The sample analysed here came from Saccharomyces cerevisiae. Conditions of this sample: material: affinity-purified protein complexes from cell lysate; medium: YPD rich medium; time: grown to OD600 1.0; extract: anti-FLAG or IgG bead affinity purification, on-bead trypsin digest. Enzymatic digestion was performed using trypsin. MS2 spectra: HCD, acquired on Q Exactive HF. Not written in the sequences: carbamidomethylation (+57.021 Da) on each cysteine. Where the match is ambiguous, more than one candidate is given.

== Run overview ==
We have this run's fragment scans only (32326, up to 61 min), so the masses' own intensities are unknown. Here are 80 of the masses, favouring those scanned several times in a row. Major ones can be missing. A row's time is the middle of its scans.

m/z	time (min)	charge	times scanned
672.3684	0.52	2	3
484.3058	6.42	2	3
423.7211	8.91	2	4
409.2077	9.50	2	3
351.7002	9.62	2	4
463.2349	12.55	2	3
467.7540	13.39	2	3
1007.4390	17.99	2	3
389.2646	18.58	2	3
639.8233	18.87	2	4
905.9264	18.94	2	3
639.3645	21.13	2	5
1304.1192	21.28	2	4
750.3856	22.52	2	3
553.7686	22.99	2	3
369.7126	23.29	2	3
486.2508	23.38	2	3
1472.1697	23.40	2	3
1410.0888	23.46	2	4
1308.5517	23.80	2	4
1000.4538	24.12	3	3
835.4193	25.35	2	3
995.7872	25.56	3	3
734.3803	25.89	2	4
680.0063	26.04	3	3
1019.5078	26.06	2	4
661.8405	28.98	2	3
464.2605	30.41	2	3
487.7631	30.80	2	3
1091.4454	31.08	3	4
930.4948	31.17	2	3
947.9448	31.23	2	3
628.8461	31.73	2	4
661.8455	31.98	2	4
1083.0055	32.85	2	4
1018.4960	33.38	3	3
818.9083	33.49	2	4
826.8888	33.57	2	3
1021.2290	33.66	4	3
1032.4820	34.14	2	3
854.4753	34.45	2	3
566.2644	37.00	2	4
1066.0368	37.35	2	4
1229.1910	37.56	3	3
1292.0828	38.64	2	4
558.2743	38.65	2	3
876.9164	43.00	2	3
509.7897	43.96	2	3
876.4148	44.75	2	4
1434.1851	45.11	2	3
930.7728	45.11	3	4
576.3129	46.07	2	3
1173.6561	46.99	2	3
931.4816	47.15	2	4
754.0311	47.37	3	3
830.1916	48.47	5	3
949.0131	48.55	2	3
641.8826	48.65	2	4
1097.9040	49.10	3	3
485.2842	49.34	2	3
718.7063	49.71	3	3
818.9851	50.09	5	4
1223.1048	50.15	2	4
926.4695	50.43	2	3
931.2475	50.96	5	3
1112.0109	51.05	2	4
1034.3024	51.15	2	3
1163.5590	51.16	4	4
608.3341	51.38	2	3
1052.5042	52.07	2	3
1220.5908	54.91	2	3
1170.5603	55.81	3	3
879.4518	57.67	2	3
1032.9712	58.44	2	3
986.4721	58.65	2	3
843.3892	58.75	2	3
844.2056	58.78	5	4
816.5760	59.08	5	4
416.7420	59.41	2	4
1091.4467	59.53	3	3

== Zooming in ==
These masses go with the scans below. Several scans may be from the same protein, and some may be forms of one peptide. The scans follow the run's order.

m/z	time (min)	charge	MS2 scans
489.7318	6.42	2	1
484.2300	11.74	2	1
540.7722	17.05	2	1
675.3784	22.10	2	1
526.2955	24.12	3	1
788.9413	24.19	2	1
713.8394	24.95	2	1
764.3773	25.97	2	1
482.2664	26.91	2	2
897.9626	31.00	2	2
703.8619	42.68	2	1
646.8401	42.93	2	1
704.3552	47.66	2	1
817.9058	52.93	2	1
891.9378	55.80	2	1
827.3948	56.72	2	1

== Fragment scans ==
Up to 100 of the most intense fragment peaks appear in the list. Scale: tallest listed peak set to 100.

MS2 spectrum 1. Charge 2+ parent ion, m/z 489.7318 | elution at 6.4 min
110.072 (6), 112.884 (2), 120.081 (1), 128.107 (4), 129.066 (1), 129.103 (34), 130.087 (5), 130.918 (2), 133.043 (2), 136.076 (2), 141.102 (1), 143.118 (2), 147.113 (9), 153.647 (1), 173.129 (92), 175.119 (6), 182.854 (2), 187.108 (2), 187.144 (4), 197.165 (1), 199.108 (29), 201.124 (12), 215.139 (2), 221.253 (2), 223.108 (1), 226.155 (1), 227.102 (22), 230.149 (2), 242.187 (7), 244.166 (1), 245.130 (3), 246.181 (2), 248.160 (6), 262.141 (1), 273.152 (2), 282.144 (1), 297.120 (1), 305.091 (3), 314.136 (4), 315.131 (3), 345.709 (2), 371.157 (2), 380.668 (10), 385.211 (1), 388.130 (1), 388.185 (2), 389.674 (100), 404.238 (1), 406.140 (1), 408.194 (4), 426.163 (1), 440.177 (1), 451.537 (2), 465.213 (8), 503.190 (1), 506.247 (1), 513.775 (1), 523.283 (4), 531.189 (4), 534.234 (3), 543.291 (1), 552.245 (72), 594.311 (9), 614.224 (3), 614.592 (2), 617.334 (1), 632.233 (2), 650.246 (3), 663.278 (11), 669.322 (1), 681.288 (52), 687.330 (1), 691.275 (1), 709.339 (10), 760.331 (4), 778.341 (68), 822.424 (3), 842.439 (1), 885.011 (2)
Peak identities:
* 147.113 = y1
* 248.160 = y2
* 408.194 = y3
* 465.213 = y4
* 552.245 = y5
* 681.288 = y6
* 778.341 = y7
* 389.674 = y7++
* 201.124 = b2
* 129.103 = y1-H2O
* 130.087 = y1-NH3
* 230.149 = y2-H2O
* 534.234 = y5-H2O
* 663.278 = y6-H2O
* 760.331 = y7-H2O
* 380.668 = y7-H2O++
* 173.129 = a2
* 199.108 = internal-PE-CO
* 227.102 = internal-PE
* 305.091 = internal-SGC
* 314.136 = internal-PES
* 371.157 = internal-PESG
* 406.140 = internal-SGCT
* 531.189 = internal-PESGC
* 632.233 = internal-PESGCT
* 133.043 = immonium C(cam)
Peptide candidates:
  SIPESGCTK	0.99
Source protein: Histone demethylase JHD2 (JHD2, P47156)

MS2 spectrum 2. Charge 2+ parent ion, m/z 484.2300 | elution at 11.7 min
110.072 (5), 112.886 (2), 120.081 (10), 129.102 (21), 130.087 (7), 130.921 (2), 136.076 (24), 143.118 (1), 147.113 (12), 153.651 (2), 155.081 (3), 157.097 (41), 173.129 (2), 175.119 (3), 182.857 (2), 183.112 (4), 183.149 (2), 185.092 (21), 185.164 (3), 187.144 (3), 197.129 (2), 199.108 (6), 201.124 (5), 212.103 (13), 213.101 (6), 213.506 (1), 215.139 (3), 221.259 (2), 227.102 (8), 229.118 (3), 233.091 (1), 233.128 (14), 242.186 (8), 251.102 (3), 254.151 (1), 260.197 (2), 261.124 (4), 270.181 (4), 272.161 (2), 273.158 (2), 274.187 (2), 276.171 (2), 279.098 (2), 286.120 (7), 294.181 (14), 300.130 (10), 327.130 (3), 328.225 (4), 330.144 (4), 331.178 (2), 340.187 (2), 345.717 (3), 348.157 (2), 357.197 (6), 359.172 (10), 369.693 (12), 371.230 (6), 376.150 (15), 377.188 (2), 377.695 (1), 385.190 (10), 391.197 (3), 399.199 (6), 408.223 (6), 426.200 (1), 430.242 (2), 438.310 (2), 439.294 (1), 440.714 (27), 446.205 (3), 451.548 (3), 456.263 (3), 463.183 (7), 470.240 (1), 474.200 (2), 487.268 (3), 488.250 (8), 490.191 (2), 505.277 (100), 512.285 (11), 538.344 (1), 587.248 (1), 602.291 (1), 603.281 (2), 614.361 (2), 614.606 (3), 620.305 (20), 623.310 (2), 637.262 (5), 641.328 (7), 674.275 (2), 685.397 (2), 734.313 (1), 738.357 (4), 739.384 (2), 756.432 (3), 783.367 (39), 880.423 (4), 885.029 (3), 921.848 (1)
Peak identities:
* 147.113 = y1
* 294.181 = y2
* 408.223 = y3
* 505.277 = y4
* 620.305 = y5
* 783.367 = y6
* 880.423 = y7
* 440.714 = y7++
* 185.092 = b2
* 348.157 = b3
* 463.183 = b4
* 674.275 = b6
* 129.102 = y1-H2O
* 130.087 = y1-NH3
* 276.171 = y2-H2O
* 391.197 = y3-NH3
* 487.268 = y4-H2O
* 488.250 = y4-NH3
* 602.291 = y5-H2O
* 603.281 = y5-NH3
* 330.144 = b3-H2O
* 157.097 = a2
* 212.103 = internal-PN
* 233.128 = internal-PY-CO
* 251.102 = internal-YD-CO
* 261.124 = internal-PY
* 279.098 = internal-YD
* 327.130 = internal-DPN
* 359.172 = internal-PNF
* 376.150 = internal-PYD
* 474.200 = internal-DPNF
* 490.191 = internal-YDPN
* 587.248 = internal-PYDPN
* 734.313 = internal-PYDPNF
* 120.081 = immonium F
* 136.076 = immonium Y
Peptide candidates:
  SPYDPNFK	0.99
Source protein: Histone demethylase JHD2 (JHD2, P47156)

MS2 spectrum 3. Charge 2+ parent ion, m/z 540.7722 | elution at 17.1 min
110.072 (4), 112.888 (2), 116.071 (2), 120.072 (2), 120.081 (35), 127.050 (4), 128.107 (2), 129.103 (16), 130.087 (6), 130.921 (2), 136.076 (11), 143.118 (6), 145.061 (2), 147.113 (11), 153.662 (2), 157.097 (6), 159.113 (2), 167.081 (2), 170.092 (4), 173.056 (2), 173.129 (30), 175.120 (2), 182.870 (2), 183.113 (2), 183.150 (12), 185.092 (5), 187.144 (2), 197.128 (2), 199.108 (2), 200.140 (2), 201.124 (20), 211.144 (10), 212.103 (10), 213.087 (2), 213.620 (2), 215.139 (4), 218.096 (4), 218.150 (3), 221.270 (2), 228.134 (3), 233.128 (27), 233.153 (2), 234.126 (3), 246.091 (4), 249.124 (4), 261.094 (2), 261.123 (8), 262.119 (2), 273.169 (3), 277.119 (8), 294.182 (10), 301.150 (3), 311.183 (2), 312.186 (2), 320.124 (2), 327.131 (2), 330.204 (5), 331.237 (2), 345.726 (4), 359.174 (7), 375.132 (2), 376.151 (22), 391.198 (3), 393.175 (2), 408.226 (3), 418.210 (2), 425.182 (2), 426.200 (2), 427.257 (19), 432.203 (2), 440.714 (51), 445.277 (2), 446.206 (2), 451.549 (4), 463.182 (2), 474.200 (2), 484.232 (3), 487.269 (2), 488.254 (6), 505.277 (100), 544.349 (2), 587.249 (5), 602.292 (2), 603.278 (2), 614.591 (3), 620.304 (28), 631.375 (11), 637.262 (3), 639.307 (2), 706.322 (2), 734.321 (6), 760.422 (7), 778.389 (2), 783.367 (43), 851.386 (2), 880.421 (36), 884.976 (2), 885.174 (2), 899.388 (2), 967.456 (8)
Relative to scan 2, this peptide measures about 113.08 Da heavier. Recurring here: scan 2's y1, y2, y3, y4, y5, y6, y7 and y7++.
Peak identities:
* 147.113 = y1
* 294.182 = y2
* 408.226 = y3
* 505.277 = y4
* 620.304 = y5
* 783.367 = y6
* 880.421 = y7
* 440.714 = y7++
* 967.456 = y8
* 484.232 = y8++
* 201.124 = b2
* 129.103 = y1-H2O
* 130.087 = y1-NH3
* 391.198 = y3-NH3
* 487.269 = y4-H2O
* 488.254 = y4-NH3
* 602.292 = y5-H2O
* 603.278 = y5-NH3
* 432.203 = y7-NH3++
* 183.113 = b2-H2O
* 173.129 = a2
* 157.097 = internal-SP-CO
* 167.081 = internal-SP-H2O
* 185.092 = internal-SP
* 212.103 = internal-PN
* 213.087 = internal-DP
* 233.128 = internal-PY-CO
* 234.126 = internal-NF-CO
* 261.123 = internal-PY
* 262.119 = internal-NF
* 327.131 = internal-DPN
* 359.174 = internal-PNF
* 376.151 = internal-PYD
* 463.182 = internal-SPYD
* 474.200 = internal-DPNF
* 587.249 = internal-PYDPN
* 120.081 = immonium F
* 136.076 = immonium Y
Peptide candidates:
  ISPYDPNFK	0.99
Source protein: Histone demethylase JHD2 (JHD2, P47156)

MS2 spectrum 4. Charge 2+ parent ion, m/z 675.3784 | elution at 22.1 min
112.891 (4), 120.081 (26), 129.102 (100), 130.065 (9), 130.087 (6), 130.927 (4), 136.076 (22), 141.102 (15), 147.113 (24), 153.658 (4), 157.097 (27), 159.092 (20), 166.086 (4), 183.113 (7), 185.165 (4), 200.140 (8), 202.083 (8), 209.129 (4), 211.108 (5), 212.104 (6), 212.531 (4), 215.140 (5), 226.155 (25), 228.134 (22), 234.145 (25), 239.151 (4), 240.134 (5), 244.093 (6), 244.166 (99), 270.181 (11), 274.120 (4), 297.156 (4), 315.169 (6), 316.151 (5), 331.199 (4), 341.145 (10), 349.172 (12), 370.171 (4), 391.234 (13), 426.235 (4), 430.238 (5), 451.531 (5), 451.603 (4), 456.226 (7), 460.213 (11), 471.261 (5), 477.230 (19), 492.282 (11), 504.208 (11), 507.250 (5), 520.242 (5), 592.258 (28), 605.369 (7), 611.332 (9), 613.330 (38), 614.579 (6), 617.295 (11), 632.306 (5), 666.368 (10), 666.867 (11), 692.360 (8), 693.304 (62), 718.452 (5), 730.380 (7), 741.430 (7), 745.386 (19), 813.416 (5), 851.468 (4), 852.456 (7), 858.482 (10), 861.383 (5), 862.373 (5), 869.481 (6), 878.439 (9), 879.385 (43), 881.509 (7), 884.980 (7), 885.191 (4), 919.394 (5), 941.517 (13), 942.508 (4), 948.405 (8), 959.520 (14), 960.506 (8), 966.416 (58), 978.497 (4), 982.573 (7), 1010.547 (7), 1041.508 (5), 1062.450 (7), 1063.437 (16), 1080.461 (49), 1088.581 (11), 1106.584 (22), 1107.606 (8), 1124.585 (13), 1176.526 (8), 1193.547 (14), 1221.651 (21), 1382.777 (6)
Peak identities:
* 147.113 = y1
* 244.166 = y2
* 391.234 = y3
* 492.282 = y4
* 605.369 = y5
* 718.452 = y6
* 881.509 = y7
* 1010.547 = y8
* 1124.585 = y9
* 1221.651 = y10
* 611.332 = y10++
* 226.155 = b2
* 632.306 = b5
* 745.386 = b6
* 858.482 = b7
* 959.520 = b8
* 1106.584 = b9
* 129.102 = y1-H2O
* 130.087 = y1-NH3
* 209.129 = b2-NH3
* 941.517 = b8-H2O
* 942.508 = b8-NH3
* 471.261 = b8-H2O++
* 1088.581 = b9-H2O
* 666.368 = precursor-H2O++
* 666.867 = precursor-NH3++
* 341.145 = internal-PNE
* 504.208 = internal-PNEY
* 520.242 = internal-NEYI
* 617.295 = internal-PNEYI
* 730.380 = internal-PNEYII
* 120.081 = immonium F
* 136.076 = immonium Y
Peptide candidates:
  KPNEYIITFPK	0.99
Source protein: Histone demethylase JHD2 (JHD2, P47156)

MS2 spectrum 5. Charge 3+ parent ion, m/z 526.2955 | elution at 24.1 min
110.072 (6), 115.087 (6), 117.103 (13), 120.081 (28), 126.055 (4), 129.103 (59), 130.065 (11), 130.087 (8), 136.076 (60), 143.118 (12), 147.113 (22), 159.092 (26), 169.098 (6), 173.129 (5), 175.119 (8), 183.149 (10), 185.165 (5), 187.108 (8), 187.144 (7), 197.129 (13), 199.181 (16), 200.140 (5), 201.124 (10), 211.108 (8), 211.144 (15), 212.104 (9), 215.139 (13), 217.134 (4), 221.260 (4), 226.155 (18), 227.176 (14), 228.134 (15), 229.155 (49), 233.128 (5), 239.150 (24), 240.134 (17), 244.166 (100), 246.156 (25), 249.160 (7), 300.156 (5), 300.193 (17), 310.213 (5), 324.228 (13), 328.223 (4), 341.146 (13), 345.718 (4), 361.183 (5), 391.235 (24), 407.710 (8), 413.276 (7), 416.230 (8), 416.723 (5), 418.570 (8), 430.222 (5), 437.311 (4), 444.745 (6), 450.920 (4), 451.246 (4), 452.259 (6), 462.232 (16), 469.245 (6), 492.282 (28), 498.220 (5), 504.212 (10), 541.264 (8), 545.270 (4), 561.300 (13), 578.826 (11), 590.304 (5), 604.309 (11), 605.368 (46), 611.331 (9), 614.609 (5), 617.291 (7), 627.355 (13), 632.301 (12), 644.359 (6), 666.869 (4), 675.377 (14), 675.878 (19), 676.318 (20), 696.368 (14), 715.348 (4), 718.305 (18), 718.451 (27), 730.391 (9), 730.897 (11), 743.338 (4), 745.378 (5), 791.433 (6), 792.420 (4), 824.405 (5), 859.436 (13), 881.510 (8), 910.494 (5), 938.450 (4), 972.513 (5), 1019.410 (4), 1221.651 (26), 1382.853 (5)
Relative to scan 4, the neutral mass is about 227.12 Da heavier. Recurring here: scan 4's y2, y3, y4, y5, y6, y7, y10 and y10++. Moved by the same mass: that scan's b5 to 859.436 (b7 here), b6 to 972.513 (b8 here).
Peak identities:
* 147.113 = y1
* 244.166 = y2
* 391.235 = y3
* 492.282 = y4
* 605.368 = y5
* 718.451 = y6
* 881.510 = y7
* 1221.651 = y10
* 611.331 = y10++
* 675.377 = y11++
* 228.134 = b2
* 696.368 = b6
* 859.436 = b7
* 430.222 = b7++
* 972.513 = b8
* 129.103 = y1-H2O
* 130.087 = y1-NH3
* 226.155 = y2-H2O
* 666.869 = y11-NH3++
* 730.897 = y12-NH3++
* 211.108 = b2-NH3
* 200.140 = a2
* 310.213 = internal-IIT-H2O
* 328.223 = internal-IIT
* 341.146 = internal-PNE
* 469.245 = internal-KPNE
* 504.212 = internal-PNEY
* 617.291 = internal-PNEYI
* 120.081 = immonium F
* 136.076 = immonium Y
* 675.878 = y11++ isotope
Peptide candidates:
  VQKPNEYIITFPK	0.99
Source protein: Histone demethylase JHD2 (JHD2, P47156)

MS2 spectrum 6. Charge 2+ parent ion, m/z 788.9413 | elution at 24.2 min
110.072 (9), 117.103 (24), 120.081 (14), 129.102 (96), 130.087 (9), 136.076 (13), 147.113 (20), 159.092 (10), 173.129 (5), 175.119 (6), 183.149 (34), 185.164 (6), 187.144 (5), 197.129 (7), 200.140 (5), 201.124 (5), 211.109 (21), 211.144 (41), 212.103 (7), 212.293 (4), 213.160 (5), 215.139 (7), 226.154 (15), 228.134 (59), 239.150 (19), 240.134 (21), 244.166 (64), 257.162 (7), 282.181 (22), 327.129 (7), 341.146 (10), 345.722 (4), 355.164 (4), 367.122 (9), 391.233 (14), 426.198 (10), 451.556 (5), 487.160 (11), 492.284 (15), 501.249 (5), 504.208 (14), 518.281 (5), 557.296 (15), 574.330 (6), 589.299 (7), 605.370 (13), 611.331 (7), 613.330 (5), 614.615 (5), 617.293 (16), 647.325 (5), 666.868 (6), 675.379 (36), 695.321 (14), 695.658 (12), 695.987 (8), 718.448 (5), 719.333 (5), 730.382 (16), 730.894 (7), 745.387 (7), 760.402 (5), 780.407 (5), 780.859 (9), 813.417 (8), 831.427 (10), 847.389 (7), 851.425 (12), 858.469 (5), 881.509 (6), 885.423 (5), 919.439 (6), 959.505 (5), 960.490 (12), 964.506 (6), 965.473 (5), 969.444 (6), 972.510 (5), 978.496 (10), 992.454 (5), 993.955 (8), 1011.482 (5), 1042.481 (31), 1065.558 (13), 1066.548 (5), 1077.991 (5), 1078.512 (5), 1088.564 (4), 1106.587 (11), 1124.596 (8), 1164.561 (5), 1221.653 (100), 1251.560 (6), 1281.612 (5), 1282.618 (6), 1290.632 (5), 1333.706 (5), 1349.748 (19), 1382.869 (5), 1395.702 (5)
Same neutral mass as scan 5, in a different charge state and at about the same time. Shared peaks include scan 5's y3, y4, y5, y6, y7, y10, y10++ and y11++.
Peak identities:
* 147.113 = y1
* 244.166 = y2
* 391.233 = y3
* 492.284 = y4
* 605.370 = y5
* 718.448 = y6
* 881.509 = y7
* 1124.596 = y9
* 1221.653 = y10
* 611.331 = y10++
* 1349.748 = y11
* 675.379 = y11++
* 228.134 = b2
* 972.510 = b8
* 1333.706 = b11
* 129.102 = y1-H2O
* 130.087 = y1-NH3
* 226.154 = y2-H2O
* 1106.587 = y9-H2O
* 666.868 = y11-NH3++
* 730.894 = y12-NH3++
* 211.109 = b2-NH3
* 200.140 = a2
* 341.146 = internal-PNE
* 504.208 = internal-PNEY
* 617.293 = internal-PNEYI
* 730.382 = internal-PNEYII
* 120.081 = immonium F
* 136.076 = immonium Y
Peptide candidates:
  VQKPNEYIITFPK	0.99
Source protein: Histone demethylase JHD2 (JHD2, P47156)

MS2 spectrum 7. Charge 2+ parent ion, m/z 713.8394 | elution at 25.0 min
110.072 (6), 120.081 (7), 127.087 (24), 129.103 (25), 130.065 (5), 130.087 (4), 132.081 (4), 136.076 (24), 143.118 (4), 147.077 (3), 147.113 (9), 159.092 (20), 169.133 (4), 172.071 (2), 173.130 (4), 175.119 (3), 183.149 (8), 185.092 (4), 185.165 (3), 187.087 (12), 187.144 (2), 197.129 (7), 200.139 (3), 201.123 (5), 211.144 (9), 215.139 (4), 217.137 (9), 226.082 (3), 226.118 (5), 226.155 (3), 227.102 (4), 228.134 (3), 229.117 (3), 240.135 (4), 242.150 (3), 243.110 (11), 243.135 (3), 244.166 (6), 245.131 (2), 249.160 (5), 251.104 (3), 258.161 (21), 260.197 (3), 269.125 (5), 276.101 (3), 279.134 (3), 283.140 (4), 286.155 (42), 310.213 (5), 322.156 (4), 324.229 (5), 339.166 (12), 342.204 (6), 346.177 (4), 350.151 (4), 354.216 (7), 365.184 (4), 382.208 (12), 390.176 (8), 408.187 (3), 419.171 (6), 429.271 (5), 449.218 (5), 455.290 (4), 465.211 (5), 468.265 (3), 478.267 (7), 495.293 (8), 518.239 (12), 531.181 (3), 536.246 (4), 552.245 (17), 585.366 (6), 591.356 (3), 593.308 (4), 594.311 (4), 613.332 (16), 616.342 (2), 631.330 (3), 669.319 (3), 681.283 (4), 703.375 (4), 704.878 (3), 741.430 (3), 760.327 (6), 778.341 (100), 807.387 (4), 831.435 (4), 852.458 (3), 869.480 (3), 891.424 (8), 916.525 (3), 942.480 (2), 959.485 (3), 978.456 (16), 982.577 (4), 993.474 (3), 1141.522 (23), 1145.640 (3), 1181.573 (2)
Against scan 1, this peptide measures about 448.22 Da heavier. The peaks in common include that scan's y1, y3, y4, y5, y6 and y7.
Peak identities:
* 147.113 = y1
* 408.187 = y3
* 465.211 = y4
* 552.245 = y5
* 681.283 = y6
* 778.341 = y7
* 891.424 = y8
* 978.456 = y9
* 1141.522 = y10
* 286.155 = b2
* 449.218 = b3
* 536.246 = b4
* 129.103 = y1-H2O
* 130.087 = y1-NH3
* 760.327 = y7-H2O
* 518.239 = b4-H2O
* 631.330 = b5-H2O
* 258.161 = a2
* 173.130 = internal-SI-CO
* 183.149 = internal-IP-CO
* 201.123 = internal-SI
* 211.144 = internal-IP
* 227.102 = internal-PE
* 251.104 = internal-YS
* 322.156 = internal-WY-CO
* 350.151 = internal-WY
* 136.076 = immonium Y
* 159.092 = immonium W
Peptide candidates:
  VWYSIPESGCTK	0.99
Source protein: Histone demethylase JHD2 (JHD2, P47156)

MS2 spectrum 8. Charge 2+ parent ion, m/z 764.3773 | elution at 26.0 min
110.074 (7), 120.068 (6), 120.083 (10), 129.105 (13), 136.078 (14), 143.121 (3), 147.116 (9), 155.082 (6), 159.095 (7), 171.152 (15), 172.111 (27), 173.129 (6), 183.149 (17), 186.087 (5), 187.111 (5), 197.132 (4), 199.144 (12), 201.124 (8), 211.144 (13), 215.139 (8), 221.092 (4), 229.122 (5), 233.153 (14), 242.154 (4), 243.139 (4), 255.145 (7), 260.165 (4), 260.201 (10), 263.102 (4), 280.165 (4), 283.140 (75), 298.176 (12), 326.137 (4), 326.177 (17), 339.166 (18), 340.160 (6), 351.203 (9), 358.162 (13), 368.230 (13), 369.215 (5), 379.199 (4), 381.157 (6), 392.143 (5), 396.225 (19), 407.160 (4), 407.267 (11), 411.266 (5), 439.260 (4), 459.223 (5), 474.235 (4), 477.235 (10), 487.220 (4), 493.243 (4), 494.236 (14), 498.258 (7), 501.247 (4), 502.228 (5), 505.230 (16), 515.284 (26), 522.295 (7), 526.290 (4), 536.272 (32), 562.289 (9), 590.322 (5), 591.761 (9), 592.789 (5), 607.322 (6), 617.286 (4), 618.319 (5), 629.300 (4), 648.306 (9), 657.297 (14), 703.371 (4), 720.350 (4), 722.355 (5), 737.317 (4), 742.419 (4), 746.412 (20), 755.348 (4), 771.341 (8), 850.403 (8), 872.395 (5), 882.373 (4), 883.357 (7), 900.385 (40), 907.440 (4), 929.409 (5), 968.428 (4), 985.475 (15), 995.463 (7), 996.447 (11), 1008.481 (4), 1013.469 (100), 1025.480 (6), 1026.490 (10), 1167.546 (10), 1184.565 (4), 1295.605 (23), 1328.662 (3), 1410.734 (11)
Peak identities:
* 120.068 = y1
* 233.153 = y2
* 515.284 = y5
* 221.092 = b2
* 407.160 = b4
* 657.297 = b6
* 771.341 = b7
* 900.385 = b8
* 1013.469 = b9
* 1167.546 = b11
* 1295.605 = b12
* 648.306 = b12++
* 215.139 = y2-H2O
* 498.258 = y5-NH3
* 502.228 = b5-H2O
* 882.373 = b8-H2O
* 883.357 = b8-NH3
* 995.463 = b9-H2O
* 996.447 = b9-NH3
* 872.395 = a8
* 985.475 = a9
* 283.140 = internal-PGQ
* 396.225 = internal-LPGQ
* 494.236 = internal-IHNE
* 110.074 = immonium H
* 136.078 = immonium Y
Peptide candidates:
  YGADIHNELPGQIT	0.99
Source protein: Histone demethylase JHD2 (JHD2, P47156)

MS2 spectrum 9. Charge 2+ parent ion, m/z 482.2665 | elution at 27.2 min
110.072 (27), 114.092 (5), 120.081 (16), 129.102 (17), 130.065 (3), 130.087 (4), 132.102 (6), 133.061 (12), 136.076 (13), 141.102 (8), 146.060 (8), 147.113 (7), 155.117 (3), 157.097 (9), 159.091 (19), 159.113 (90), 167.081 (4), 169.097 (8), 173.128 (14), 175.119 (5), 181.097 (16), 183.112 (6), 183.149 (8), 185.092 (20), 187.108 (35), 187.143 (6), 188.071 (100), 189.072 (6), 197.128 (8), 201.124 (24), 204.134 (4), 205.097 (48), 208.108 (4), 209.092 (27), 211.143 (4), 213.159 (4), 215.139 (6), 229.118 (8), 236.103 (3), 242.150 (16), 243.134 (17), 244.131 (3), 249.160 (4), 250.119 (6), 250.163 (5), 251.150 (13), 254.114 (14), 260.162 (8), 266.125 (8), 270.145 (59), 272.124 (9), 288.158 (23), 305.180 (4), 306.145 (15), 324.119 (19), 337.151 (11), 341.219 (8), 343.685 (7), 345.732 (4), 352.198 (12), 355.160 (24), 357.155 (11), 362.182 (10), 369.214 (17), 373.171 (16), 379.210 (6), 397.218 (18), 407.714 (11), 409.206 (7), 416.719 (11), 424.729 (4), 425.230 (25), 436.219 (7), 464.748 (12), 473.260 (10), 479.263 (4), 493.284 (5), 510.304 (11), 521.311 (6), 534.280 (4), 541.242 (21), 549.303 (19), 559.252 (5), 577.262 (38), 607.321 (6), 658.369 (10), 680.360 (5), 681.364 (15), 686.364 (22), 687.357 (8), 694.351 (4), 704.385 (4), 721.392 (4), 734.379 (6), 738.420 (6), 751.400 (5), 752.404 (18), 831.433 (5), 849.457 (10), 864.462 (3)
Peak identities:
* 132.102 = y1
* 260.162 = y2
* 397.218 = y3
* 510.304 = y4
* 738.420 = y6
* 704.385 = b6
* 416.719 = b7++
* 114.092 = y1-H2O
* 242.150 = y2-H2O
* 243.134 = y2-NH3
* 379.210 = y3-H2O
* 493.284 = y4-NH3
* 721.392 = y6-NH3
* 208.108 = b2-H2O
* 209.092 = b2-NH3
* 324.119 = b3-NH3
* 436.219 = b4-H2O
* 549.303 = b5-H2O
* 686.364 = b6-H2O
* 687.357 = b6-NH3
* 343.685 = b6-H2O++
* 407.714 = b7-H2O++
* 473.260 = precursor-H2O++
* 110.072 = immonium H
Peptide candidates:
  QPDLLHQL	0.98
Source protein: Histone demethylase JHD2 (JHD2, P47156)

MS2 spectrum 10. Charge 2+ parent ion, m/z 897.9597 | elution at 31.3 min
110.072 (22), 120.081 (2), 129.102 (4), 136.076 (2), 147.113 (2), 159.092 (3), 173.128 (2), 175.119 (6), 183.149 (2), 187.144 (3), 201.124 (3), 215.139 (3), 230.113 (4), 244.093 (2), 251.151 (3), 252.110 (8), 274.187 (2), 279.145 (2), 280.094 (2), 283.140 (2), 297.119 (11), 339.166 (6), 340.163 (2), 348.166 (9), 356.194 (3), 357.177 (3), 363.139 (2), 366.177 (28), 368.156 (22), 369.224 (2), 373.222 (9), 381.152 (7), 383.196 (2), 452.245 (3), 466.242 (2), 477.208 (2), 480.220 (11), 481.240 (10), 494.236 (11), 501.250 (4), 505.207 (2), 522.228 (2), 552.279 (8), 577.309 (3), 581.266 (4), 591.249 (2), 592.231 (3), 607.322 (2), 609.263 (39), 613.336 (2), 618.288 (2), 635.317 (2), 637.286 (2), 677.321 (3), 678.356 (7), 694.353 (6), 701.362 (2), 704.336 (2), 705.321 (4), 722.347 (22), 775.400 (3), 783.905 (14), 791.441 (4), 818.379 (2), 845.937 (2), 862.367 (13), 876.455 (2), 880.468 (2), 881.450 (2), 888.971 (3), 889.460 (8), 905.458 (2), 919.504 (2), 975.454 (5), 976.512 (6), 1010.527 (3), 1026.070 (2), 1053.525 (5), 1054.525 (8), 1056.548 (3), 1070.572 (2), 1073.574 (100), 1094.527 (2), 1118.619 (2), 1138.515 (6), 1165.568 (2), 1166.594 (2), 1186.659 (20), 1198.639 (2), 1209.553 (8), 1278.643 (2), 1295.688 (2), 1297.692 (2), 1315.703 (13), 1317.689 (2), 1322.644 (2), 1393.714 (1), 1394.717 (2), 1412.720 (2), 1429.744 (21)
Peak identities:
* 175.119 = y1
* 373.222 = y3
* 577.309 = y5
* 678.356 = y6
* 791.441 = y7
* 919.504 = y8
* 976.512 = y9
* 1073.574 = y10
* 1186.659 = y11
* 1315.703 = y12
* 1429.744 = y13
* 783.905 = y14++
* 366.177 = b3
* 480.220 = b4
* 609.263 = b5
* 722.347 = b6
* 356.194 = y3-NH3
* 1056.548 = y10-NH3
* 1297.692 = y12-H2O
* 1412.720 = y13-NH3
* 775.400 = y14-NH3++
* 348.166 = b3-H2O
* 591.249 = b5-H2O
* 592.231 = b5-NH3
* 704.336 = b6-H2O
* 705.321 = b6-NH3
* 201.124 = a2
* 581.266 = a5
* 694.353 = a6
* 187.144 = internal-IT-CO
* 215.139 = internal-IT
* 244.093 = internal-NE
* 251.151 = internal-IH
* 252.110 = internal-HN
* 283.140 = internal-PGQ
* 339.166 = internal-NEL-H2O
* 357.177 = internal-NEL
* 363.139 = internal-HNE-H2O
* 381.152 = internal-HNE
* 494.236 = internal-IHNE
* 110.072 = immonium H
* 120.081 = immonium F
Peptide candidates:
  DIHNELPGQITGFPTR	0.99
Source protein: Histone demethylase JHD2 (JHD2, P47156)

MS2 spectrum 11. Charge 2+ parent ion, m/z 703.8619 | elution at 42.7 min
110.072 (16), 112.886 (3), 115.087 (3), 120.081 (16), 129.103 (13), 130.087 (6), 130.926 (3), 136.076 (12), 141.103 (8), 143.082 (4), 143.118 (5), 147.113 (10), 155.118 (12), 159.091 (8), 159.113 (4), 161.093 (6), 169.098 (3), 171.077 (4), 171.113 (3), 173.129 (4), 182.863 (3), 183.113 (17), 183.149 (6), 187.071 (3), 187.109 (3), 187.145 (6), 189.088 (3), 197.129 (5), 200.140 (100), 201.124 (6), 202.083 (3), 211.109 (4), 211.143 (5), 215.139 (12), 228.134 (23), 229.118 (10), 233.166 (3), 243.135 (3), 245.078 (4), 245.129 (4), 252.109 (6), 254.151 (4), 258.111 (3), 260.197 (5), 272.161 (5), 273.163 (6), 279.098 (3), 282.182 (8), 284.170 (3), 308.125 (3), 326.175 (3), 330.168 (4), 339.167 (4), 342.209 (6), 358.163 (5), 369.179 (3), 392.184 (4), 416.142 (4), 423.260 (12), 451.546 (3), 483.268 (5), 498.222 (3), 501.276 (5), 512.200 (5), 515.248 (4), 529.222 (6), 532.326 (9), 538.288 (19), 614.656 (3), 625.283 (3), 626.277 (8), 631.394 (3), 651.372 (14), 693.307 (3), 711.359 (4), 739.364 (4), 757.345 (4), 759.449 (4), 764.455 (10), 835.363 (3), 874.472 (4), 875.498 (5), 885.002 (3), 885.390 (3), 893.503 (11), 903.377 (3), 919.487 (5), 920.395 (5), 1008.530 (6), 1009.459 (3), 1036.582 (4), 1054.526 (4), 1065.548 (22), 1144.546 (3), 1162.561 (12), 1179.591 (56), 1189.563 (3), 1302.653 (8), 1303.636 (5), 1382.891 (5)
Peak identities:
* 147.113 = y1
* 260.197 = y2
* 423.260 = y3
* 538.288 = y4
* 651.372 = y5
* 764.455 = y6
* 893.503 = y7
* 1008.530 = y8
* 1065.548 = y9
* 1179.591 = y10
* 228.134 = b2
* 129.103 = y1-H2O
* 130.087 = y1-NH3
* 1162.561 = y10-NH3
* 211.109 = b2-NH3
* 200.140 = a2
* 201.124 = internal-ID-CO
* 215.139 = internal-EL-CO
* 229.118 = internal-ID
* 243.135 = internal-EL
* 245.078 = internal-DE
* 279.098 = internal-DY
* 358.163 = internal-DEL
* 392.184 = internal-IDY
* 416.142 = internal-NGDE
* 136.076 = immonium Y
Peptide candidates:
  NINGDELIDYLK	0.99
Source protein: Histone demethylase JHD2 (JHD2, P47156)

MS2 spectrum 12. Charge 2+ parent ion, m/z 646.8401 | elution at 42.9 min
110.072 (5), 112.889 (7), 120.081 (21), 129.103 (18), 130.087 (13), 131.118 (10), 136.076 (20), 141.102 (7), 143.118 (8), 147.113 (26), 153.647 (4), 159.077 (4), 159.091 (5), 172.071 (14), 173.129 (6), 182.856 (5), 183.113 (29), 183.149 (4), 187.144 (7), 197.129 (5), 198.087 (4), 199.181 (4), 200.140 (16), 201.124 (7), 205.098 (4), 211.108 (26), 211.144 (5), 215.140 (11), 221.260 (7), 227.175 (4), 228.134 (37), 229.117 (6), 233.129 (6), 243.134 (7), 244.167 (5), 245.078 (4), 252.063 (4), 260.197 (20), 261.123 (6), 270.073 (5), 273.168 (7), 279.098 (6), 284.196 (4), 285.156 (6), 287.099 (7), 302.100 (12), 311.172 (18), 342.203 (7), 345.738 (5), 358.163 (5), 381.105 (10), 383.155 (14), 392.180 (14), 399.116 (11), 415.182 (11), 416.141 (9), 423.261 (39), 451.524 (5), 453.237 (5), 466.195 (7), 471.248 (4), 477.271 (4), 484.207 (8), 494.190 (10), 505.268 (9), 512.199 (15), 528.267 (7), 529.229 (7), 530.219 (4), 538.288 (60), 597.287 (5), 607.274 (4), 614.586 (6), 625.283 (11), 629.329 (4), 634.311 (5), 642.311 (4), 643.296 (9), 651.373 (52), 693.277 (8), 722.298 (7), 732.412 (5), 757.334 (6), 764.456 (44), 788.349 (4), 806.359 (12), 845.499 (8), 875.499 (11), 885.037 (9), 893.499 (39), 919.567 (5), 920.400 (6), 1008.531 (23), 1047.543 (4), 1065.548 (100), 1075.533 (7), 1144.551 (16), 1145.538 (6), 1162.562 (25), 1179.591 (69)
Relative to scan 11, this peptide measures about 114.04 Da lighter. The peaks in common include scan 11's y3, y4, y5, y6, y7, y8, y9 and y10.
Peak identities:
* 147.113 = y1
* 260.197 = y2
* 423.261 = y3
* 538.288 = y4
* 651.373 = y5
* 764.456 = y6
* 893.499 = y7
* 1008.531 = y8
* 1065.548 = y9
* 1179.591 = y10
* 228.134 = b2
* 285.156 = b3
* 529.229 = b5
* 642.311 = b6
* 129.103 = y1-H2O
* 130.087 = y1-NH3
* 1047.543 = y9-H2O
* 1162.562 = y10-NH3
* 211.108 = b2-NH3
* 383.155 = b4-NH3
* 512.199 = b5-NH3
* 625.283 = b6-NH3
* 200.140 = a2
* 172.071 = internal-NG
* 199.181 = internal-LI-CO
* 201.124 = internal-ID-CO
* 215.140 = internal-EL-CO
* 227.175 = internal-LI
* 229.117 = internal-ID
* 243.134 = internal-EL
* 245.078 = internal-DE
* 279.098 = internal-DY
* 287.099 = internal-NGD
* 302.100 = internal-GDE
* 342.203 = internal-LID
* 358.163 = internal-DEL
* 392.180 = internal-IDY
* 415.182 = internal-GDEL
* 416.141 = internal-NGDE
* 471.248 = internal-DELI
* 505.268 = internal-LIDY
* 136.076 = immonium Y
Peptide candidates:
  INGDELIDYLK	0.99
Source protein: Histone demethylase JHD2 (JHD2, P47156)

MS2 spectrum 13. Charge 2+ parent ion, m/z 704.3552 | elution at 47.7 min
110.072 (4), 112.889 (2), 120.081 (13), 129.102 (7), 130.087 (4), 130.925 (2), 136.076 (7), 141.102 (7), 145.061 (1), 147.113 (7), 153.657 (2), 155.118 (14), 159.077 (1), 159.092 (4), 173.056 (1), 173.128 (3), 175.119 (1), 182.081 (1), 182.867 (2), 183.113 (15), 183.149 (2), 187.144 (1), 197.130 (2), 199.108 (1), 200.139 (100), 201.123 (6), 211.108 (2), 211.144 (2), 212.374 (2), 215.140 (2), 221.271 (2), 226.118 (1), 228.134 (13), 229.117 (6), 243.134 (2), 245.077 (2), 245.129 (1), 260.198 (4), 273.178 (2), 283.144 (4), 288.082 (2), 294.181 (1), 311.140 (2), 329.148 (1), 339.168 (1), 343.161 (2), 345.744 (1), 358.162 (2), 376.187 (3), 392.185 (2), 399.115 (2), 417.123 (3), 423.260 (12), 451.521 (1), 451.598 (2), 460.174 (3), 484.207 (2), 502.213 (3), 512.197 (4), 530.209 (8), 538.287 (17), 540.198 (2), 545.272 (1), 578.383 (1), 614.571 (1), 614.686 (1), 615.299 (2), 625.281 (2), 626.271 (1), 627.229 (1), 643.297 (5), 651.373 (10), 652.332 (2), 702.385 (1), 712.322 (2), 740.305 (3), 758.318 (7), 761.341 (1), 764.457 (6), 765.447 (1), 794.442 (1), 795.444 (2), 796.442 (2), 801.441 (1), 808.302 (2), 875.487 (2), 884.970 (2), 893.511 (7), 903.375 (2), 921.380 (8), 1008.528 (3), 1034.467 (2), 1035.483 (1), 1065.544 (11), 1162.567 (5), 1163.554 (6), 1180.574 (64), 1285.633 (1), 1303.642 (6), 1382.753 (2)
Against scan 11, the neutral mass is about 0.99 Da heavier. The peaks in common include scan 11's y2, y3, y4, y5, y6, y7, y8 and y9. Shifted by that mass: that scan's y10 to 1180.574.
Peak identities:
* 147.113 = y1
* 260.198 = y2
* 423.260 = y3
* 538.287 = y4
* 651.373 = y5
* 764.457 = y6
* 893.511 = y7
* 1008.528 = y8
* 1065.544 = y9
* 1180.574 = y10
* 228.134 = b2
* 343.161 = b3
* 129.102 = y1-H2O
* 130.087 = y1-NH3
* 875.487 = y7-H2O
* 1162.567 = y10-H2O
* 1163.554 = y10-NH3
* 211.108 = b2-NH3
* 627.229 = b6-NH3
* 740.305 = b7-NH3
* 200.139 = a2
* 145.061 = internal-N(deam)G-CO
* 173.056 = internal-N(deam)G
* 201.123 = internal-IN(deam)-CO
* 215.140 = internal-EL-CO
* 229.117 = internal-IN(deam)
* 243.134 = internal-EL
* 245.077 = internal-DE
* 288.082 = internal-N(deam)GD
* 358.162 = internal-DEL
* 392.185 = internal-IDY
* 417.123 = internal-N(deam)GDE
* 136.076 = immonium Y
Peptide candidates:
  NIN(deam)GDELIDYLK	0.99
Source protein: Histone demethylase JHD2 (JHD2, P47156)

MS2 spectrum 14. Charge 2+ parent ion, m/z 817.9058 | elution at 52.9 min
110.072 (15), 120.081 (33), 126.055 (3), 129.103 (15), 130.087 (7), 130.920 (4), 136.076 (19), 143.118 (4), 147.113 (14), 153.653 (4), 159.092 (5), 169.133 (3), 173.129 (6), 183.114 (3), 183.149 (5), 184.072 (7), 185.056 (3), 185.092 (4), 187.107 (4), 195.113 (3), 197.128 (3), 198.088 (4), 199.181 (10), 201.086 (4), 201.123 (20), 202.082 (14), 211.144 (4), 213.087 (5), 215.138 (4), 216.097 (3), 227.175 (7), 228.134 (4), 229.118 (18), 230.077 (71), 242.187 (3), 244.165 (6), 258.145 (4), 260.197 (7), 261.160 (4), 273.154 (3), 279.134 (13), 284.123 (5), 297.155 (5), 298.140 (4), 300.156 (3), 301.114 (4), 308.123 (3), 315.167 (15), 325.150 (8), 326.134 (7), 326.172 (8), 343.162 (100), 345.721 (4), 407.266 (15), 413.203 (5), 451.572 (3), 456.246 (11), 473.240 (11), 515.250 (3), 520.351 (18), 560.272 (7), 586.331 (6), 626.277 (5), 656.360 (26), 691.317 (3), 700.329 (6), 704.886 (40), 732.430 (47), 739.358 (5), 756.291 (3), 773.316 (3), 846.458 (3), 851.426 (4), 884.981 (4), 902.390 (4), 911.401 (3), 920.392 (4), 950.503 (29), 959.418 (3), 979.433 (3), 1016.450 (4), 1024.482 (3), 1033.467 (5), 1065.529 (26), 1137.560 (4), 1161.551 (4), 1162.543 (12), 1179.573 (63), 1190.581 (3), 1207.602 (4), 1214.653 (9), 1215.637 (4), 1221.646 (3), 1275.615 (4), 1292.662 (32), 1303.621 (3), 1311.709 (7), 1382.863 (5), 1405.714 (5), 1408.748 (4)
Peak identities:
* 147.113 = y1
* 260.197 = y2
* 407.266 = y3
* 520.351 = y4
* 732.430 = y6
* 950.503 = y8
* 1065.529 = y9
* 1179.573 = y10
* 1292.662 = y11
* 230.077 = b2
* 343.162 = b3
* 456.246 = b4
* 129.103 = y1-H2O
* 130.087 = y1-NH3
* 242.187 = y2-H2O
* 1162.543 = y10-NH3
* 325.150 = b3-H2O
* 326.134 = b3-NH3
* 202.082 = a2
* 315.167 = a3
* 185.092 = internal-SP
* 199.181 = internal-LL-CO
* 201.123 = internal-DL-CO
* 213.087 = internal-PD
* 227.175 = internal-LL
* 228.134 = internal-LN
* 229.118 = internal-DL
* 261.160 = internal-LF
* 326.172 = internal-PDL
* 413.203 = internal-SPDL
* 473.240 = internal-PDLF
* 120.081 = immonium F
Peptide candidates:
  NDLLNDMSPDLFIK	0.99
Source protein: Histone demethylase JHD2 (JHD2, P47156)

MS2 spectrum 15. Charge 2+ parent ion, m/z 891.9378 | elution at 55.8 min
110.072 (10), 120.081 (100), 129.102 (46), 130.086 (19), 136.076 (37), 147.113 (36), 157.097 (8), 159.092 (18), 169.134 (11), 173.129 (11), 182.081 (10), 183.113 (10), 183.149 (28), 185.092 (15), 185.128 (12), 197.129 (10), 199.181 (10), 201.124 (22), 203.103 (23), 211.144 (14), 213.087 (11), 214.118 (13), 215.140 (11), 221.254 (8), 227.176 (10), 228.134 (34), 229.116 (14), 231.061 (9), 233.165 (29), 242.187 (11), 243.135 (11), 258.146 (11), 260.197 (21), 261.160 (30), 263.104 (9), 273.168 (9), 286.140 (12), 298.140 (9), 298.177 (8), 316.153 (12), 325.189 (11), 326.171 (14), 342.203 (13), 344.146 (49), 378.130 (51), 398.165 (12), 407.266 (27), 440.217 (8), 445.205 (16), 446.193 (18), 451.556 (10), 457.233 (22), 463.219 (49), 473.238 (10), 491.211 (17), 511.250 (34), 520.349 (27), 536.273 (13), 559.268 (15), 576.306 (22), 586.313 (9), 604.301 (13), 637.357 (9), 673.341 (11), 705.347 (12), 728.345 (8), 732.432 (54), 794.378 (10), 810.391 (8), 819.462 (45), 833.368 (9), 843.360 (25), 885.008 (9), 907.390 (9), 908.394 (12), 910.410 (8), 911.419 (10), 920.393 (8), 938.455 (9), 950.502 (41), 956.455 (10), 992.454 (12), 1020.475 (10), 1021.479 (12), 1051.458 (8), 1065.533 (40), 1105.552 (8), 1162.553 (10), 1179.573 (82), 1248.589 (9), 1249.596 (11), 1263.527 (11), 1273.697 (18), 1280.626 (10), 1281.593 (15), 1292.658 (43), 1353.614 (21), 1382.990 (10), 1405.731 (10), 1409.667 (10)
Compared with scan 14, the neutral mass is about 148.06 Da heavier. Shared peaks include scan 14's y2, y3, y4, y6, y8, y9, y10 and y11. Shifted by that mass: that scan's b4 to 604.301 (b5 here).
Peak identities:
* 147.113 = y1
* 260.197 = y2
* 407.266 = y3
* 520.349 = y4
* 732.432 = y6
* 819.462 = y7
* 950.502 = y8
* 1065.533 = y9
* 1179.573 = y10
* 1292.658 = y11
* 1405.731 = y12
* 263.104 = b2
* 378.130 = b3
* 491.211 = b4
* 604.301 = b5
* 833.368 = b7
* 1263.527 = b11
* 129.102 = y1-H2O
* 130.086 = y1-NH3
* 242.187 = y2-H2O
* 1162.553 = y10-NH3
* 463.219 = a4
* 576.306 = a5
* 326.171 = internal-PDL
* 342.203 = internal-DLL
* 344.146 = internal-N(deam)DL
* 457.233 = internal-N(deam)DLL
* 473.238 = internal-PDLF
* 120.081 = immonium F
Peptide candidates:
  FN(deam)DLLNDMSPDLFIK	0.98
Source protein: Histone demethylase JHD2 (JHD2, P47156)

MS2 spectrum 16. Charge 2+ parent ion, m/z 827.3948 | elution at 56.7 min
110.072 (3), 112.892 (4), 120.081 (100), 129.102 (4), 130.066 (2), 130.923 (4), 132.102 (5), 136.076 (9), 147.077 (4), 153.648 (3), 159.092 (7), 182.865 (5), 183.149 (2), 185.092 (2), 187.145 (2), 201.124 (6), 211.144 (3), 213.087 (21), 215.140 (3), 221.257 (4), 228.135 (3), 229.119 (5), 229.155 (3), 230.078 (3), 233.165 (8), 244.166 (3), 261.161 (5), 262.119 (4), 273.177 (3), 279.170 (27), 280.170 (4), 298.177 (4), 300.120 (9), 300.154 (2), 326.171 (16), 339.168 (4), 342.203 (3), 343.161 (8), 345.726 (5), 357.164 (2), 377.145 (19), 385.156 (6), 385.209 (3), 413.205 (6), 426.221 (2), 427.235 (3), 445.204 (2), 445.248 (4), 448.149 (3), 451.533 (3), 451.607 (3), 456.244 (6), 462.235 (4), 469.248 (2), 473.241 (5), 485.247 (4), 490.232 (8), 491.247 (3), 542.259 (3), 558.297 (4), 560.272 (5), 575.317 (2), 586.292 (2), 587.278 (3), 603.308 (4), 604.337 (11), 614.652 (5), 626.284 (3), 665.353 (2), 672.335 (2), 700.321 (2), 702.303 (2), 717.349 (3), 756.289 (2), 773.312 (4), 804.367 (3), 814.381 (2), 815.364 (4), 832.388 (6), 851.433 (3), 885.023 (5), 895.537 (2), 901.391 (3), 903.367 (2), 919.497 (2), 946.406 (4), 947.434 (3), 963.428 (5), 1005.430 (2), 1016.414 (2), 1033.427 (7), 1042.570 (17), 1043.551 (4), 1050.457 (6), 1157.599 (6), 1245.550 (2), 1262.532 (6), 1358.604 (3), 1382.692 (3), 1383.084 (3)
Peak identities:
* 132.102 = y1
* 279.170 = y2
* 604.337 = y5
* 262.119 = b2
* 377.145 = b3
* 490.232 = b4
* 603.308 = b5
* 717.349 = b6
* 832.388 = b7
* 963.428 = b8
* 1050.457 = b9
* 1262.532 = b11
* 261.161 = y2-H2O
* 586.292 = b5-NH3
* 700.321 = b6-NH3
* 814.381 = b7-H2O
* 815.364 = b7-NH3
* 946.406 = b8-NH3
* 1033.427 = b9-NH3
* 1358.604 = b12-NH3
* 462.235 = a4
* 575.317 = a5
* 185.092 = internal-SP
* 201.124 = internal-DL-CO
* 213.087 = internal-PD
* 228.135 = internal-LN
* 229.119 = internal-DL
* 230.078 = internal-ND
* 300.120 = internal-SPD
* 326.171 = internal-PDL
* 342.203 = internal-DLL
* 343.161 = internal-NDL
* 413.205 = internal-SPDL
* 448.149 = internal-NDMS
* 456.244 = internal-NDLL
* 473.241 = internal-PDLF
* 120.081 = immonium F
Peptide candidates:
  FNDLLNDMSPDLFI	0.99
Source protein: Histone demethylase JHD2 (JHD2, P47156)

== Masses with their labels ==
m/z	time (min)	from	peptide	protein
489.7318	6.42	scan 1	SIPESGCTK	JHD2
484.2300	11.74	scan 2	SPYDPNFK	JHD2
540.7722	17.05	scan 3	ISPYDPNFK	JHD2
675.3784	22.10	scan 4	KPNEYIITFPK	JHD2
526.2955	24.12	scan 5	VQKPNEYIITFPK	JHD2
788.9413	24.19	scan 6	VQKPNEYIITFPK	JHD2
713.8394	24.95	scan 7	VWYSIPESGCTK	JHD2
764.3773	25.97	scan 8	YGADIHNELPGQIT	JHD2
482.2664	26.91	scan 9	QPDLLHQL	JHD2
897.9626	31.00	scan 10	DIHNELPGQITGFPTR	JHD2
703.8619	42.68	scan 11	NINGDELIDYLK	JHD2
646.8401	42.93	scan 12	INGDELIDYLK	JHD2
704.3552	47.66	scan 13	NIN(deam)GDELIDYLK	JHD2
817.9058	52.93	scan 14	NDLLNDMSPDLFIK	JHD2
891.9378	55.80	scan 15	FN(deam)DLLNDMSPDLFIK	JHD2
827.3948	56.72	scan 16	FNDLLNDMSPDLFI	JHD2

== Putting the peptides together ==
- Scans 1, 2, 3, 4, 5, 6, 7, 8, 9, 10, 11, 12, 13, 14, 15 and 16: 14 peptides of Histone demethylase JHD2 (JHD2, P47156). These scans cover residues 346-364, 370-381, 446-480, 484-492 and 502-514 of its 728 residues.